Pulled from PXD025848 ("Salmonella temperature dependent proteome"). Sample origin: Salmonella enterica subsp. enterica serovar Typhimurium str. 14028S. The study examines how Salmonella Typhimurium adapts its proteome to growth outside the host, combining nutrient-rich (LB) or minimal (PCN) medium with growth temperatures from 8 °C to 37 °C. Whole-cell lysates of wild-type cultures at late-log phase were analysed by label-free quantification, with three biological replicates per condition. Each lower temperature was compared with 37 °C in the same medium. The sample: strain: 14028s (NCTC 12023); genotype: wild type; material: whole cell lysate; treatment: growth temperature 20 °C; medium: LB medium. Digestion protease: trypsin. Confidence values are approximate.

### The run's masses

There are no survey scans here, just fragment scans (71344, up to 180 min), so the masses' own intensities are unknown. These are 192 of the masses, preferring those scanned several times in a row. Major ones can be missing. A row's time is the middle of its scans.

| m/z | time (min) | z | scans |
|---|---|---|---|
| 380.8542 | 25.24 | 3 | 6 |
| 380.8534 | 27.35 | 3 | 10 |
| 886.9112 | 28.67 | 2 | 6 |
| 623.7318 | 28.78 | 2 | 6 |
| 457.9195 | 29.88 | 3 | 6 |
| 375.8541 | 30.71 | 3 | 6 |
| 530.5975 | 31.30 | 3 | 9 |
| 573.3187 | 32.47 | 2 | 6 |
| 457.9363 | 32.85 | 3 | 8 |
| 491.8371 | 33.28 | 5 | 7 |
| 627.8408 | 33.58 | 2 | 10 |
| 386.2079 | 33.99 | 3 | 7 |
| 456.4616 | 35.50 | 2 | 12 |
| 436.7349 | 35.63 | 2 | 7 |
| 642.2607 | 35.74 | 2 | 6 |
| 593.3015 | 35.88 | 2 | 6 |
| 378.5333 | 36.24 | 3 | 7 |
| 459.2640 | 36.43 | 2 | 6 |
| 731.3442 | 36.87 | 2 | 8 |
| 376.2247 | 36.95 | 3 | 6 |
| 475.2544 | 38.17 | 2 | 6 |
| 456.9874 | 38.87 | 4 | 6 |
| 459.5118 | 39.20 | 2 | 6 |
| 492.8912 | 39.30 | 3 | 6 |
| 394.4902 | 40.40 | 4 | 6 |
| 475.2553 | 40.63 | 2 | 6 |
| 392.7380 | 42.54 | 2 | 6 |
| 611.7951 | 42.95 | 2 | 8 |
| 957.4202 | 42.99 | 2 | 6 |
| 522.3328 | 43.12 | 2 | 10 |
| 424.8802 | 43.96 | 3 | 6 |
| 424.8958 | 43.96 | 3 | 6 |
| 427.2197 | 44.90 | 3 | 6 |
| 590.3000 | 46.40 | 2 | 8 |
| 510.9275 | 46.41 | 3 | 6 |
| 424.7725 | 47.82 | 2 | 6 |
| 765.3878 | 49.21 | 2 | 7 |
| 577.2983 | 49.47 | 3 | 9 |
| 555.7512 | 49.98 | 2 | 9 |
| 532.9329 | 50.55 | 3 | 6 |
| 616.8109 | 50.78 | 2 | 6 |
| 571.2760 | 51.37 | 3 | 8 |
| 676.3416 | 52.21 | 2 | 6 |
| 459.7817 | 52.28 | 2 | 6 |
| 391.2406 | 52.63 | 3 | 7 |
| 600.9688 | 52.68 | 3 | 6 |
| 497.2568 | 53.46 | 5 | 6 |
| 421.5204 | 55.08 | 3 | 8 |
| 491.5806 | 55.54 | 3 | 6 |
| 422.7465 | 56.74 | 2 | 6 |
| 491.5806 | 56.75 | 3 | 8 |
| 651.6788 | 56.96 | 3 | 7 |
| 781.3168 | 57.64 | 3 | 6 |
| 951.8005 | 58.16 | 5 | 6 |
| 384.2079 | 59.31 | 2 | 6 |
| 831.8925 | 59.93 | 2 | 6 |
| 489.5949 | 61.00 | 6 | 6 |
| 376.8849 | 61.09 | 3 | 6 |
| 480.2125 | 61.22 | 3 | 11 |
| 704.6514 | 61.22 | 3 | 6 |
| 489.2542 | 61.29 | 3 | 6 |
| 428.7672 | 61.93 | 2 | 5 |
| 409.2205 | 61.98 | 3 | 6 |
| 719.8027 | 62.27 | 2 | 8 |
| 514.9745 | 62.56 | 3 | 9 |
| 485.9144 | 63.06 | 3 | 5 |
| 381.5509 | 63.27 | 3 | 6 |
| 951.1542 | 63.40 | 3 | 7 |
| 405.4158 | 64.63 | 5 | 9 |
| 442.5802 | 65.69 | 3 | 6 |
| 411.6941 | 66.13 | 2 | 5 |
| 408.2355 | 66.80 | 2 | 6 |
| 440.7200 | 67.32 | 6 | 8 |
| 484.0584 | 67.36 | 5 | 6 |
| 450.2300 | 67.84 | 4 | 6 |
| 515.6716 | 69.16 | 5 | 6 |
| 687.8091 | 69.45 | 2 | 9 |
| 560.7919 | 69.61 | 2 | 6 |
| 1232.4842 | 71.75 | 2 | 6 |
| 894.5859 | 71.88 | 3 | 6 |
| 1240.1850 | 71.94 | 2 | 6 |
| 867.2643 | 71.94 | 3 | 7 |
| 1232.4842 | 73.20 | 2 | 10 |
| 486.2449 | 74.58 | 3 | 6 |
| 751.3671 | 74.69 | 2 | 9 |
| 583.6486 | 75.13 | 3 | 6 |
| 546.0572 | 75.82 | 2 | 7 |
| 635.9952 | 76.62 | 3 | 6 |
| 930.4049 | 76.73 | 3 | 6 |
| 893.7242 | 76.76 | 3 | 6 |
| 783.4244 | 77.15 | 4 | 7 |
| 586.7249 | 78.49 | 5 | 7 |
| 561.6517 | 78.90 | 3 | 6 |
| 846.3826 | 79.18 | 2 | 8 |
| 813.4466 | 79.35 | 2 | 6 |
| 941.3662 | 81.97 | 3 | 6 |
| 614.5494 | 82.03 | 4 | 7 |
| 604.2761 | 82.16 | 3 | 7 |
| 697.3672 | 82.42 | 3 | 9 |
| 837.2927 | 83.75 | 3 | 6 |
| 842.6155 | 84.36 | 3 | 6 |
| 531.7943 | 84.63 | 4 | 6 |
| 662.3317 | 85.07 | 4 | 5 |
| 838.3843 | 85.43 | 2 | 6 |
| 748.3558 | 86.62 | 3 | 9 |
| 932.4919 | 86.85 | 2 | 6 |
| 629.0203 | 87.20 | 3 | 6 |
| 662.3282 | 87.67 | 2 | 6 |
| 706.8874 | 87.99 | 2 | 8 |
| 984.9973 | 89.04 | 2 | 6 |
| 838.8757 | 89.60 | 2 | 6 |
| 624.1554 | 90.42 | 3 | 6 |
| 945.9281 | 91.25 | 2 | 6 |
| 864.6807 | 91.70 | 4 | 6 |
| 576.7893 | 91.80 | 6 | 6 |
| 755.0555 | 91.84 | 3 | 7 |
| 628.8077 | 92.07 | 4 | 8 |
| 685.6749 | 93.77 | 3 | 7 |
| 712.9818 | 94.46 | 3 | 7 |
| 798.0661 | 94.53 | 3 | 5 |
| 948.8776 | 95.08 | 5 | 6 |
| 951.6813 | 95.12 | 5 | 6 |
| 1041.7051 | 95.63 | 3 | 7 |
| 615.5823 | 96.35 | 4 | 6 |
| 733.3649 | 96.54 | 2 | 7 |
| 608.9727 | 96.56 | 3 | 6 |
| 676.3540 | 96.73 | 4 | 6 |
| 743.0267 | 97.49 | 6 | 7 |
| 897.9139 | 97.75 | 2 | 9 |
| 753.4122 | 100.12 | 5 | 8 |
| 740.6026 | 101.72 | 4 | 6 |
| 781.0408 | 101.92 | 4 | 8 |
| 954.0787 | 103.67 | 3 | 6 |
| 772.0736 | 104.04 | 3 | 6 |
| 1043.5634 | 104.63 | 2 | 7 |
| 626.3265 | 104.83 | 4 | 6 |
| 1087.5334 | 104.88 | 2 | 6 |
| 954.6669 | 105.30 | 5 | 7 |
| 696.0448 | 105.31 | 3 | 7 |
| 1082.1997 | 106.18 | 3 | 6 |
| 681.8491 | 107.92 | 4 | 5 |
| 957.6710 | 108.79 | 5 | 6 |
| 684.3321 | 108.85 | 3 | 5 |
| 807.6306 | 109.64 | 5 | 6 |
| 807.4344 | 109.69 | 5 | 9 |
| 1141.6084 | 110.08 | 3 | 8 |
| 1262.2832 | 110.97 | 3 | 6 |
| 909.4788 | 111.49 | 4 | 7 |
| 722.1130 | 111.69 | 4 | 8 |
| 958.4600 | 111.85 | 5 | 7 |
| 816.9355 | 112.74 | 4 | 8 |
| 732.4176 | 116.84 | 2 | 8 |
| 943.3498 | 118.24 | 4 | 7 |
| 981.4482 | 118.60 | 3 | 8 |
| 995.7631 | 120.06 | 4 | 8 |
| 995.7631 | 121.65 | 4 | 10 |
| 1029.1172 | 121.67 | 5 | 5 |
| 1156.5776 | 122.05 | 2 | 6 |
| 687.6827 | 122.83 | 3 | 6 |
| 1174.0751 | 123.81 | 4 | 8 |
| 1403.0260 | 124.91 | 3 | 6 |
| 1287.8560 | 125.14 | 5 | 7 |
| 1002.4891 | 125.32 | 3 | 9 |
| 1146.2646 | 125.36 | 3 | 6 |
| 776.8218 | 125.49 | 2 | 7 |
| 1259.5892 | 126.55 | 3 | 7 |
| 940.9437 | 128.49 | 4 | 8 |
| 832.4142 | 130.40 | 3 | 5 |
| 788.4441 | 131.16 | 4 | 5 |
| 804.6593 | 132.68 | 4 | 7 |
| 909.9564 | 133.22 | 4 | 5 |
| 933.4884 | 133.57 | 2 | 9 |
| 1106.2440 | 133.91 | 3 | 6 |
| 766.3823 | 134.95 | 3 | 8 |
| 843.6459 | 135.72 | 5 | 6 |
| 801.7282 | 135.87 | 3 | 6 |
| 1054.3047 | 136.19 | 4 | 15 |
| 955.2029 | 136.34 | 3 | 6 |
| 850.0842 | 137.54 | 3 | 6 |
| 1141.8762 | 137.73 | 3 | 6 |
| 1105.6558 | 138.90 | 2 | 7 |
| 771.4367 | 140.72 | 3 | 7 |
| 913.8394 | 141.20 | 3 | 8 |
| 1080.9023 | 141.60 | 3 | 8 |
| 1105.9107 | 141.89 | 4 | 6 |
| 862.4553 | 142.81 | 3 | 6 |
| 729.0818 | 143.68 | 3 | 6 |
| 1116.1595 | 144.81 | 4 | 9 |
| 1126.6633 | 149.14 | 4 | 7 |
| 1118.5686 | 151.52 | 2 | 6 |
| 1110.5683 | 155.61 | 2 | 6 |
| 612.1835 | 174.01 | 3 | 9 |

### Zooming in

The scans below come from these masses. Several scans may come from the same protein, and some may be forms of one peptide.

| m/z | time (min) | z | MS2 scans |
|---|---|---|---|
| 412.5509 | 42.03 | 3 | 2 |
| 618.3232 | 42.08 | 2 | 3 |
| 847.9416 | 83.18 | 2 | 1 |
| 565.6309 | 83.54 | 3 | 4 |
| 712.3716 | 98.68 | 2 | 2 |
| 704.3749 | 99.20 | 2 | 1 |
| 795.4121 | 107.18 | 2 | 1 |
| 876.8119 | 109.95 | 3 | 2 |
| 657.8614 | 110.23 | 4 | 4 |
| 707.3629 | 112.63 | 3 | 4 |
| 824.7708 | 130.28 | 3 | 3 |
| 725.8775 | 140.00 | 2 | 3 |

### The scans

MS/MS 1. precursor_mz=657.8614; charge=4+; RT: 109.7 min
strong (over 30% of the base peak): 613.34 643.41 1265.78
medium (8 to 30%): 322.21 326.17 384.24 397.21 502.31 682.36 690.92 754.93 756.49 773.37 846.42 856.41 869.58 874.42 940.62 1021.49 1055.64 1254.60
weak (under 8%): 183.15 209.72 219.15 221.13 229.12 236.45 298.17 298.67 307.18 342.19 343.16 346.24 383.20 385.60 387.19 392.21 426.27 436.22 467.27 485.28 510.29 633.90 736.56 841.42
Ions assigned: 346.24 [y3] | 643.41 [y6] | 322.21 [y6^2+] | 756.49 [y7] | 869.58 [y8] | 940.62 [y9] | 1055.64 [y10] | 1265.78 [y12] | 754.93 [y14^2+] | 384.24 [b3] | 485.28 [b4] | 613.34 [b5] | 307.18 [b5^2+] | 773.37 [b6] | 387.19 [b6^2+] | 874.42 [b7] | 1021.49 [b8] | 467.27 [b4-18] | 298.17 [b5-18^2+] | 856.41 [b7-18] | 846.42 [a7] | 229.12 [int. VE] | 326.17 [int. PLD] | 343.16 [int. VEN] | 397.21 [int. PLDA] | 426.27 [int. PSLK] | 510.29 [int. PLDAL]
Match: RINTQC[+57.0215]TFVENPLDALIPSLKAK
Assignment confidence: 99%
Lower-ranked matches: none
Protein: Histidine-binding periplasmic protein (hisJ, P02910)

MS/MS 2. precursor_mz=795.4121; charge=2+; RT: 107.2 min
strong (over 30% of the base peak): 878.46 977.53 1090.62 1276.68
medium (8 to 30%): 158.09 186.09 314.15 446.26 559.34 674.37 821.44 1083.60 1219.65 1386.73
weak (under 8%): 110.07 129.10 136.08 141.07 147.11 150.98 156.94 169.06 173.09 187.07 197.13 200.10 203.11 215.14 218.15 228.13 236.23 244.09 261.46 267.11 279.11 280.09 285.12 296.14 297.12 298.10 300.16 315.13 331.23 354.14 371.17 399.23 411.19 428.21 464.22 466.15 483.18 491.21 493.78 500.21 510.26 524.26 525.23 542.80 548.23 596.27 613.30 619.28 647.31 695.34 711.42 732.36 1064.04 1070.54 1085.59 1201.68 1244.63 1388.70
Ions assigned: 147.11 [y1] | 218.15 [y2] | 331.23 [y3] | 446.26 [y4] | 559.34 [y5] | 674.37 [y6] | 821.44 [y7] | 878.46 [y8] | 977.53 [y9] | 1090.62 [y10] | 1219.65 [y11] | 1276.68 [y12] | 186.09 [b2] | 314.15 [b3] | 371.17 [b4] | 500.21 [b5] | 613.30 [b6] | 129.10 [y1-18] | 1386.73 [y13-18] | 169.06 [b2-17] | 296.14 [b3-18] | 297.12 [b3-17] | 354.14 [b4-17] | 483.18 [b5-17] | 596.27 [b6-17] | 695.34 [b7-17] | 158.09 [a2] | 187.07 [int. GE] | 200.10 [int. AQ] | 300.16 [int. GEL] | 315.13 [int. QGE] | 399.23 [int. GELV] | 428.21 [int. QGEL] | 491.21 [int. FDID]
Match: NAQGELVGFDIDLAK
Assignment confidence: 99%
Lower-ranked matches: none
Protein: Histidine-binding periplasmic protein (hisJ, P02910)

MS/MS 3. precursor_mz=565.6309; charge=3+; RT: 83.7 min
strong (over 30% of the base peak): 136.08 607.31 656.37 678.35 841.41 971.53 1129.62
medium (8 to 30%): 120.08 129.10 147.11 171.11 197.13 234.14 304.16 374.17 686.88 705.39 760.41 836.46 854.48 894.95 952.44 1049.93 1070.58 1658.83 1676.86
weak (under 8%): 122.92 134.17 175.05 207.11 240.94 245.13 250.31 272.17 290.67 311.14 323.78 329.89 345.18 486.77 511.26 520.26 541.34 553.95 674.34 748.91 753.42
Ions assigned: 147.11 [y1] | 234.14 [y2] | 607.31 [y5] | 304.16 [y5^2+] | 678.35 [y6] | 841.41 [y7] | 520.26 [y9^2+] | 541.34 [b5] | 656.37 [b6] | 753.42 [b7] | 854.48 [b8] | 129.10 [y1-18] | 345.18 [y3-18] | 511.26 [y9-18^2+] | 836.46 [b8-18] | 1070.58 [b10-18] | 171.11 [int. IG] | 245.13 [int. PF] | 374.17 [int. PFE] | 120.08 [immonium F] | 136.08 [immonium Y]
Match: IRIGTDPTYAPFESK
Assignment confidence: 99%
Lower-ranked matches: none
Protein: Histidine-binding periplasmic protein (hisJ, P02910)

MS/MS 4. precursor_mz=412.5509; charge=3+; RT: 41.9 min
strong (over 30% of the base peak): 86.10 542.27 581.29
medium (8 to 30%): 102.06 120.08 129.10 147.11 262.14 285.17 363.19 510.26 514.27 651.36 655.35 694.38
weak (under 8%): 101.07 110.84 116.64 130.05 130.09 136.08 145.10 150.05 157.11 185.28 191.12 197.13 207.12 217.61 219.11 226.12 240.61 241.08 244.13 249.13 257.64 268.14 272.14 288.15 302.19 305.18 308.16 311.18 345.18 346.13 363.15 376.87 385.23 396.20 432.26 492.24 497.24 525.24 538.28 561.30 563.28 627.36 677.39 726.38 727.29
Ions assigned: 147.11 [y1] | 262.14 [y2] | 363.19 [y3] | 510.26 [y4] | 581.29 [y5] | 694.38 [y6] | 285.17 [b2] | 207.12 [b3^2+] | 542.27 [b4] | 655.35 [b5] | 726.38 [b6] | 129.10 [y1-18] | 130.09 [y1-17] | 244.13 [y2-18] | 345.18 [y3-18] | 492.24 [y4-18] | 563.28 [y5-18] | 268.14 [b2-17] | 396.20 [b3-17] | 525.24 [b4-17] | 385.23 [a3] | 514.27 [a4] | 191.12 [int. AF-28] | 219.11 [int. AF] | 249.13 [int. FT] | 86.10 [immonium L/I] | 101.07 [immonium Q] | 102.06 [immonium E] | 120.08 [immonium F]
Match: RQQEIAFTDK
Assignment confidence: 99%
Lower-ranked matches: none
Protein: Histidine-binding periplasmic protein (hisJ, P02910)

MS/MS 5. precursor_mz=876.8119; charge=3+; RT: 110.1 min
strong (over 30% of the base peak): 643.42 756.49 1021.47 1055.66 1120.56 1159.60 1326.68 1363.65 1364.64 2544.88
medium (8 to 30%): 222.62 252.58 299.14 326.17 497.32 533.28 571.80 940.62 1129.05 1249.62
Same neutral mass as scan 1, in a different charge state and at about the same time. The peaks in common include that scan's b8, y6, y7, y9 and y10.
Ions assigned: 643.42 [y6] | 756.49 [y7] | 940.62 [y9] | 1055.66 [y10] | 1021.47 [b8] | 1120.56 [b9] | 1249.62 [b10] | 1363.65 [b11] | 326.17 [int. PLD]
Match: RINTQC[+57.0215]TFVENPLDALIPSLKAK
Assignment confidence: 90%
Lower-ranked matches: none
Protein: Histidine-binding periplasmic protein (hisJ, P02910)

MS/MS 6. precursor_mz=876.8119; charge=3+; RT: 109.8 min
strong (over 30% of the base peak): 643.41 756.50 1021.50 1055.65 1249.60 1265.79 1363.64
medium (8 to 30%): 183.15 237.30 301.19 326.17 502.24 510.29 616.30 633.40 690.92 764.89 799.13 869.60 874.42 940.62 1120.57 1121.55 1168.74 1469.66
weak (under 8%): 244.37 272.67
The same precursor as scan 5 and at about the same time. The peaks in common include scan 5's b8, b9, b10, b11, y6, y7, y9 and y10.
Ions assigned: 643.41 [y6] | 756.50 [y7] | 940.62 [y9] | 1055.65 [y10] | 1168.74 [y11] | 1265.79 [y12] | 633.40 [y12^2+] | 874.42 [b7] | 1021.50 [b8] | 1120.57 [b9] | 1249.60 [b10] | 1363.64 [b11] | 502.24 [b8-18^2+] | 616.30 [b10-18^2+] | 326.17 [int. PLD]
Match: RINTQC[+57.0215]TFVENPLDALIPSLKAK
Assignment confidence: 90%
Lower-ranked matches: none
Protein: Histidine-binding periplasmic protein (hisJ, P02910)

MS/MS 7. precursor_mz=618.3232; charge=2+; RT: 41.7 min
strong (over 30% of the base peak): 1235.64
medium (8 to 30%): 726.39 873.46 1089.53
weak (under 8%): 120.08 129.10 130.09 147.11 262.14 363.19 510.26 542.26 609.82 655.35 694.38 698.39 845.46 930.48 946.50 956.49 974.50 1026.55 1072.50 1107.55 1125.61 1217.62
Same neutral mass as scan 4, in a different charge state and at about the same time. The peaks in common include that scan's b4, b5, b6, y1, y2, y3, y4 and y6.
Ions assigned: 147.11 [y1] | 262.14 [y2] | 363.19 [y3] | 510.26 [y4] | 694.38 [y6] | 542.26 [b4] | 655.35 [b5] | 726.39 [b6] | 873.46 [b7] | 974.50 [b8] | 1089.53 [b9] | 129.10 [y1-18] | 130.09 [y1-17] | 956.49 [b8-18] | 1072.50 [b9-17] | 698.39 [a6] | 845.46 [a7] | 609.82 [precursor-17^2+] | 1235.64 [precursor] | 120.08 [immonium F]
Match: RQQEIAFTDK
Assignment confidence: 99%
Lower-ranked matches: none
Protein: Histidine-binding periplasmic protein (hisJ, P02910)

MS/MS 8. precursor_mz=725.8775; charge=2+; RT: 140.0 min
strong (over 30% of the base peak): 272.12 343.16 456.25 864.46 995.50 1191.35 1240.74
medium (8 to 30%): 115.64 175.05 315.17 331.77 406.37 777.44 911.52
Ions assigned: 777.44 [y7] | 864.46 [y8] | 995.50 [y9] | 272.12 [b2] | 343.16 [b3] | 456.25 [b4] | 315.17 [a3]
Match: [+43.0058]-IDAIMSSLSITEK
Assignment confidence: 40%
Lower-ranked matches: none
Protein: Histidine-binding periplasmic protein (hisJ, P02910), if the peptide is right

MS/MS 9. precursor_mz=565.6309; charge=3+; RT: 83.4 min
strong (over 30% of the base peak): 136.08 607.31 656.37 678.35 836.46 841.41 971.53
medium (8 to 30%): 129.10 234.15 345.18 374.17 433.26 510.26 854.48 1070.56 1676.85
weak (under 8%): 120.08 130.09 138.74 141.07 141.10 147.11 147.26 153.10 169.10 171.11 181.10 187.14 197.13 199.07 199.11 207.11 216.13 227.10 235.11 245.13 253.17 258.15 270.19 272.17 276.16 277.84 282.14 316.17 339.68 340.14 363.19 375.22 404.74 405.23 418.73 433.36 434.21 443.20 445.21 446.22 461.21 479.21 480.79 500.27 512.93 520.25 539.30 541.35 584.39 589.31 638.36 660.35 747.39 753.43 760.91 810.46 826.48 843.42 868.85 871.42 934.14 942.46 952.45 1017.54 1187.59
The same precursor as scan 3 and at about the same time. Recurring here: that scan's b7, b8, y1, y2, y5, y6, y7 and y9^2+.
Ions assigned: 147.11 [y1] | 234.15 [y2] | 363.19 [y3] | 510.26 [y4] | 607.31 [y5] | 678.35 [y6] | 339.68 [y6^2+] | 841.41 [y7] | 942.46 [y8] | 520.25 [y9^2+] | 270.19 [b2] | 541.35 [b5] | 656.37 [b6] | 753.43 [b7] | 854.48 [b8] | 1017.54 [b9] | 129.10 [y1-18] | 130.09 [y1-17] | 216.13 [y2-18] | 345.18 [y3-18] | 253.17 [b2-17] | 638.36 [b6-18] | 836.46 [b8-18] | 418.73 [b8-18^2+] | 500.27 [b9-18^2+] | 1070.56 [b10-18] | 826.48 [a8] | 141.10 [int. AP-28] | 169.10 [int. AP] | 171.11 [int. IG] | 181.10 [int. PT-18] | 199.11 [int. PT] | 207.11 [int. YA-28] | 235.11 [int. YA] | 245.13 [int. PF] | 316.17 [int. APF] | 374.17 [int. PFE] | 445.21 [int. APFE] | 461.21 [int. PFES] | 120.08 [immonium F] | 136.08 [immonium Y]
Match: IRIGTDPTYAPFESK
Assignment confidence: 99%
Lower-ranked matches: none
Protein: Histidine-binding periplasmic protein (hisJ, P02910)

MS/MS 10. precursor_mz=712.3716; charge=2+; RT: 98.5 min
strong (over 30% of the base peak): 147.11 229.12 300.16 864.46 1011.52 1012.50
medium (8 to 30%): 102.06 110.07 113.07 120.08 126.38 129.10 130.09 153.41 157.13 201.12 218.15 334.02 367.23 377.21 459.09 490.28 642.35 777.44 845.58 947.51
Ions assigned: 147.11 [y1] | 377.21 [y3] | 490.28 [y4] | 777.44 [y7] | 864.46 [y8] | 1011.52 [y9] | 229.12 [b2] | 300.16 [b3] | 129.10 [y1-18] | 130.09 [y1-17] | 201.12 [a2] | 102.06 [immonium E]
Match: IDAIM[+15.9949]SSLSITEK
Assignment confidence: 99%
Lower-ranked matches: none
Protein: Histidine-binding periplasmic protein (hisJ, P02910)

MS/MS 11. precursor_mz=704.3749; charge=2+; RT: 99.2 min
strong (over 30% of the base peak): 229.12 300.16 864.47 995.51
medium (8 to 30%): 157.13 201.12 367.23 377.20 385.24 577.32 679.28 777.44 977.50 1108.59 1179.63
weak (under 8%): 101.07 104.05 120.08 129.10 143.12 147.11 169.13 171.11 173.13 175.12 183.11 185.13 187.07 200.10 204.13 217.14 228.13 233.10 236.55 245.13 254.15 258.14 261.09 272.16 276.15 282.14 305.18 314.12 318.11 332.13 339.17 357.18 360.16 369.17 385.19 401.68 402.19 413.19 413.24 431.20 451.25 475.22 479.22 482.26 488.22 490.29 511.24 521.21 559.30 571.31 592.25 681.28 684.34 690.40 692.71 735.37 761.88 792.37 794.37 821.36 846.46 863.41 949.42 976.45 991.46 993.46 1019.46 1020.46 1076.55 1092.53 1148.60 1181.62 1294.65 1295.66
Compared with scan 10, the neutral mass is about 15.99 Da lighter. Recurring here: scan 10's b2, b3, y1, y3, y4, y7 and y8. Shifted by that mass: that scan's y9 to 995.51.
Ions assigned: 147.11 [y1] | 276.15 [y2] | 377.20 [y3] | 490.29 [y4] | 577.32 [y5] | 690.40 [y6] | 777.44 [y7] | 864.47 [y8] | 995.51 [y9] | 1108.59 [y10] | 1179.63 [y11] | 1294.65 [y12] | 229.12 [b2] | 300.16 [b3] | 413.24 [b4] | 129.10 [y1-18] | 258.14 [y2-18] | 846.46 [y8-18] | 977.50 [y9-18] | 282.14 [b3-18] | 201.12 [a2] | 272.16 [a3] | 385.24 [a4] | 157.13 [int. AI-28] | 185.13 [int. AI] | 187.07 [int. DA] | 217.14 [int. IM-28] | 245.13 [int. IM] | 431.20 [int. DAIM] | 104.05 [immonium M]
Match: IDAIMSSLSITEK
Assignment confidence: 99%
Lower-ranked matches: none
Protein: Histidine-binding periplasmic protein (hisJ, P02910)
Likely co-fragmented peptide: LPSC[+57.0215]GFSAQAVQALSAC[+57.0215]GER [z=3] - 175.12 [y1] | 521.21 [y4] | 592.25 [y5] | 679.28 [y6] | 792.37 [y7] | 863.41 [y8] | 991.46 [y9] | 1019.46 [b10]

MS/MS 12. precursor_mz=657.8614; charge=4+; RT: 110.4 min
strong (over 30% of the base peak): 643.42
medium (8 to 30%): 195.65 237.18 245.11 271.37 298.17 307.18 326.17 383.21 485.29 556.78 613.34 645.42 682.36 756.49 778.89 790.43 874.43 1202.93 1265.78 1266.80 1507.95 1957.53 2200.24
The same precursor as scan 1. The peaks in common include scan 1's b4, b5, b5^2+, b7, y6, y7 and y12.
Ions assigned: 643.42 [y6] | 756.49 [y7] | 1265.78 [y12] | 485.29 [b4] | 613.34 [b5] | 307.18 [b5^2+] | 874.43 [b7] | 298.17 [b5-18^2+] | 778.89 [b13-17^2+] | 326.17 [int. PLD]
Match: RINTQC[+57.0215]TFVENPLDALIPSLKAK
Assignment confidence: 90%
Lower-ranked matches: none
Protein: Histidine-binding periplasmic protein (hisJ, P02910)

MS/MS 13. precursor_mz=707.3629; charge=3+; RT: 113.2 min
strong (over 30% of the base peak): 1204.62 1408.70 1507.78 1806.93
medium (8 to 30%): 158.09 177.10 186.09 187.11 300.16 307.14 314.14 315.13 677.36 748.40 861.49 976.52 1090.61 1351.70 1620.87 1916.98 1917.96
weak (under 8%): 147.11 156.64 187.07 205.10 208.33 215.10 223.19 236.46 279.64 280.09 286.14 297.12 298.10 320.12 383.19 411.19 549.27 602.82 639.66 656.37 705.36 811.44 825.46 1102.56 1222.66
Against scan 2, this peptide measures about 530.26 Da heavier. Recurring here: scan 2's b2, b3 and y1. Moved by the same mass: scan 2's y2 to 748.40 (y6 here), y3 to 861.49 (y7 here), y4 to 976.52 (y8 here), y6 to 1204.62 (y10 here), y7 to 1351.70 (y11 here).
Ions assigned: 147.11 [y1] | 307.14 [y2] | 549.27 [y4] | 677.36 [y5] | 748.40 [y6] | 861.49 [y7] | 976.52 [y8] | 1204.62 [y10] | 602.82 [y10^2+] | 1351.70 [y11] | 1408.70 [y12] | 1507.78 [y13] | 1620.87 [y14] | 1806.93 [y16] | 186.09 [b2] | 314.14 [b3] | 1916.98 [y17-18] | 1917.96 [y17-17] | 297.12 [b3-17] | 158.09 [a2] | 177.10 [int. GF-28] | 187.07 [int. GE] | 205.10 [int. GF] | 300.16 [int. GEL] | 315.13 [int. QGE] | 320.12 [int. GFD]
Match: NAQGELVGFDIDLAKELC[+57.0215]K
Assignment confidence: 99%
Lower-ranked matches: none
Protein: Histidine-binding periplasmic protein (hisJ, P02910)

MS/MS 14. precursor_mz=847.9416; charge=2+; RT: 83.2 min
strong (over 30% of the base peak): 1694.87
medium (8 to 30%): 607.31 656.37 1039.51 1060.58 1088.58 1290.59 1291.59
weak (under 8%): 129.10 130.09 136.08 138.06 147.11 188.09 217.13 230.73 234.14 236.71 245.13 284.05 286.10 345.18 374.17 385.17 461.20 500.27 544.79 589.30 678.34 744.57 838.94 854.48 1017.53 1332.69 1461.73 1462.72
Same neutral mass as scan 3, in a different charge state. The peaks in common include scan 3's b6, b8, y1, y2, y5 and y6.
Ions assigned: 147.11 [y1] | 234.14 [y2] | 607.31 [y5] | 678.34 [y6] | 1039.51 [y9] | 656.37 [b6] | 854.48 [b8] | 1017.53 [b9] | 1088.58 [b10] | 544.79 [b10^2+] | 1332.69 [b12] | 1461.73 [b13] | 129.10 [y1-18] | 130.09 [y1-17] | 345.18 [y3-18] | 589.30 [y5-18] | 500.27 [b9-18^2+] | 1060.58 [a10] | 838.94 [precursor-18^2+] | 1694.87 [precursor] | 217.13 [int. PF-28] | 245.13 [int. PF] | 374.17 [int. PFE] | 461.20 [int. PFES] | 136.08 [immonium Y]
Match: IRIGTDPTYAPFESK
Assignment confidence: 99%
Lower-ranked matches: none
Protein: Histidine-binding periplasmic protein (hisJ, P02910)

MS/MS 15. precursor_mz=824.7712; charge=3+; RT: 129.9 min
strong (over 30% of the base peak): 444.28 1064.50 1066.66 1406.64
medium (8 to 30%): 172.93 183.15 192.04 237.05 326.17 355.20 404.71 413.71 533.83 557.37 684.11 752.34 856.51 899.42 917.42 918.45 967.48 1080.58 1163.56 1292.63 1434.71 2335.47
Ions assigned: 444.28 [y4] | 557.37 [y5] | 856.51 [y8] | 1066.66 [y10] | 533.83 [y10^2+] | 917.42 [b7] | 1064.50 [b8] | 1163.56 [b9] | 1406.64 [b11] | 752.34 [b12^2+] | 899.42 [b7-18] | 326.17 [int. PLD]
Match: [+43.0058]-RINTQC[+57.0215]TFVENPLDALIPSLK
Assignment confidence: 30%
Lower-ranked matches: none
Protein: Histidine-binding periplasmic protein (hisJ, P02910), if the peptide is right

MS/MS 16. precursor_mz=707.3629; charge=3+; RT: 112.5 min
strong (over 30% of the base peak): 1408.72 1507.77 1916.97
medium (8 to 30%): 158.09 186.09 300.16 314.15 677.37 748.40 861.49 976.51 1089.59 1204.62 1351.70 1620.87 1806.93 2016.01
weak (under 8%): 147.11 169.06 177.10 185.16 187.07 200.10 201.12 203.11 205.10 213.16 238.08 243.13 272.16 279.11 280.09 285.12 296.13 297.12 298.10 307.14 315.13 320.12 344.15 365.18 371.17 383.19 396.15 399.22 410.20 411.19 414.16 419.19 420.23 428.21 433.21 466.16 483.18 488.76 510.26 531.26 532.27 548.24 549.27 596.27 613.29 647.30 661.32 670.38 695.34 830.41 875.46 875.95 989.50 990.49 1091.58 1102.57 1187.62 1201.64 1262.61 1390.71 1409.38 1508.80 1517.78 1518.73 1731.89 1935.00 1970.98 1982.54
Same precursor as scan 13. The peaks in common include that scan's y6, y7, y8, y10, y11, y12, y14 and y16.
Ions assigned: 147.11 [y1] | 307.14 [y2] | 420.23 [y3] | 549.27 [y4] | 677.37 [y5] | 748.40 [y6] | 861.49 [y7] | 976.51 [y8] | 488.76 [y8^2+] | 1089.59 [y9] | 1204.62 [y10] | 1351.70 [y11] | 1408.72 [y12] | 1620.87 [y14] | 875.46 [y15^2+] | 1806.93 [y16] | 1935.00 [y17] | 186.09 [b2] | 314.15 [b3] | 371.17 [b4] | 613.29 [b6] | 531.26 [y4-18] | 1390.71 [y12-18] | 1731.89 [y15-18] | 1916.97 [y17-18] | 169.06 [b2-17] | 296.13 [b3-18] | 297.12 [b3-17] | 483.18 [b5-17] | 596.27 [b6-17] | 695.34 [b7-17] | 158.09 [a2] | 177.10 [int. GF-28] | 185.16 [int. LV-28] | 187.07 [int. GE] | 200.10 [int. AQ] | 205.10 [int. GF] | 213.16 [int. LV] | 243.13 [int. EL] | 300.16 [int. GEL] | 315.13 [int. QGE] | 320.12 [int. GFD] | 344.15 [int. DID] | 399.22 [int. GELV] | 419.19 [int. VGFD] | 428.21 [int. QGEL] | 433.21 [int. GFDI]
Match: NAQGELVGFDIDLAKELC[+57.0215]K
Assignment confidence: 99%
Lower-ranked matches: none
Protein: Histidine-binding periplasmic protein (hisJ, P02910)

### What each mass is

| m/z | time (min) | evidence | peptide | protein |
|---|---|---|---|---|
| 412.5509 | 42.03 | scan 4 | RQQEIAFTDK | hisJ |
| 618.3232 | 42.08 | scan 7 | RQQEIAFTDK | hisJ |
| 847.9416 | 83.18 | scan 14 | IRIGTDPTYAPFESK | hisJ |
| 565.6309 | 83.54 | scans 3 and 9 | IRIGTDPTYAPFESK | hisJ |
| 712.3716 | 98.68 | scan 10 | IDAIM[+15.9949]SSLSITEK | hisJ |
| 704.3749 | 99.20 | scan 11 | IDAIMSSLSITEK | hisJ |
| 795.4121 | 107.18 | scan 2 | NAQGELVGFDIDLAK | hisJ |
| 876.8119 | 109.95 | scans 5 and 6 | RINTQC[+57.0215]TFVENPLDALIPSLKAK | hisJ |
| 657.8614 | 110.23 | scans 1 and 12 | RINTQC[+57.0215]TFVENPLDALIPSLKAK | hisJ |
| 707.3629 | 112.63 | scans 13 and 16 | NAQGELVGFDIDLAKELC[+57.0215]K | hisJ |
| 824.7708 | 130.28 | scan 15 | [+43.0058]-RINTQC[+57.0215]TFVENPLDALIPSLK (only a guess) | hisJ, if the peptide is right |
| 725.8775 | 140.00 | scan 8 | [+43.0058]-IDAIMSSLSITEK (only a guess) | hisJ, if the peptide is right |

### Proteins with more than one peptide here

- Scans 1, 2, 3, 4, 5, 6, 7, 9, 10, 11, 12, 13, 14 and 16: 6 peptides of Histidine-binding periplasmic protein (hisJ, P02910). These scans cover residues 28-84 and 86-108 of its 260 residues. Scans 8 and 15 may belong here too.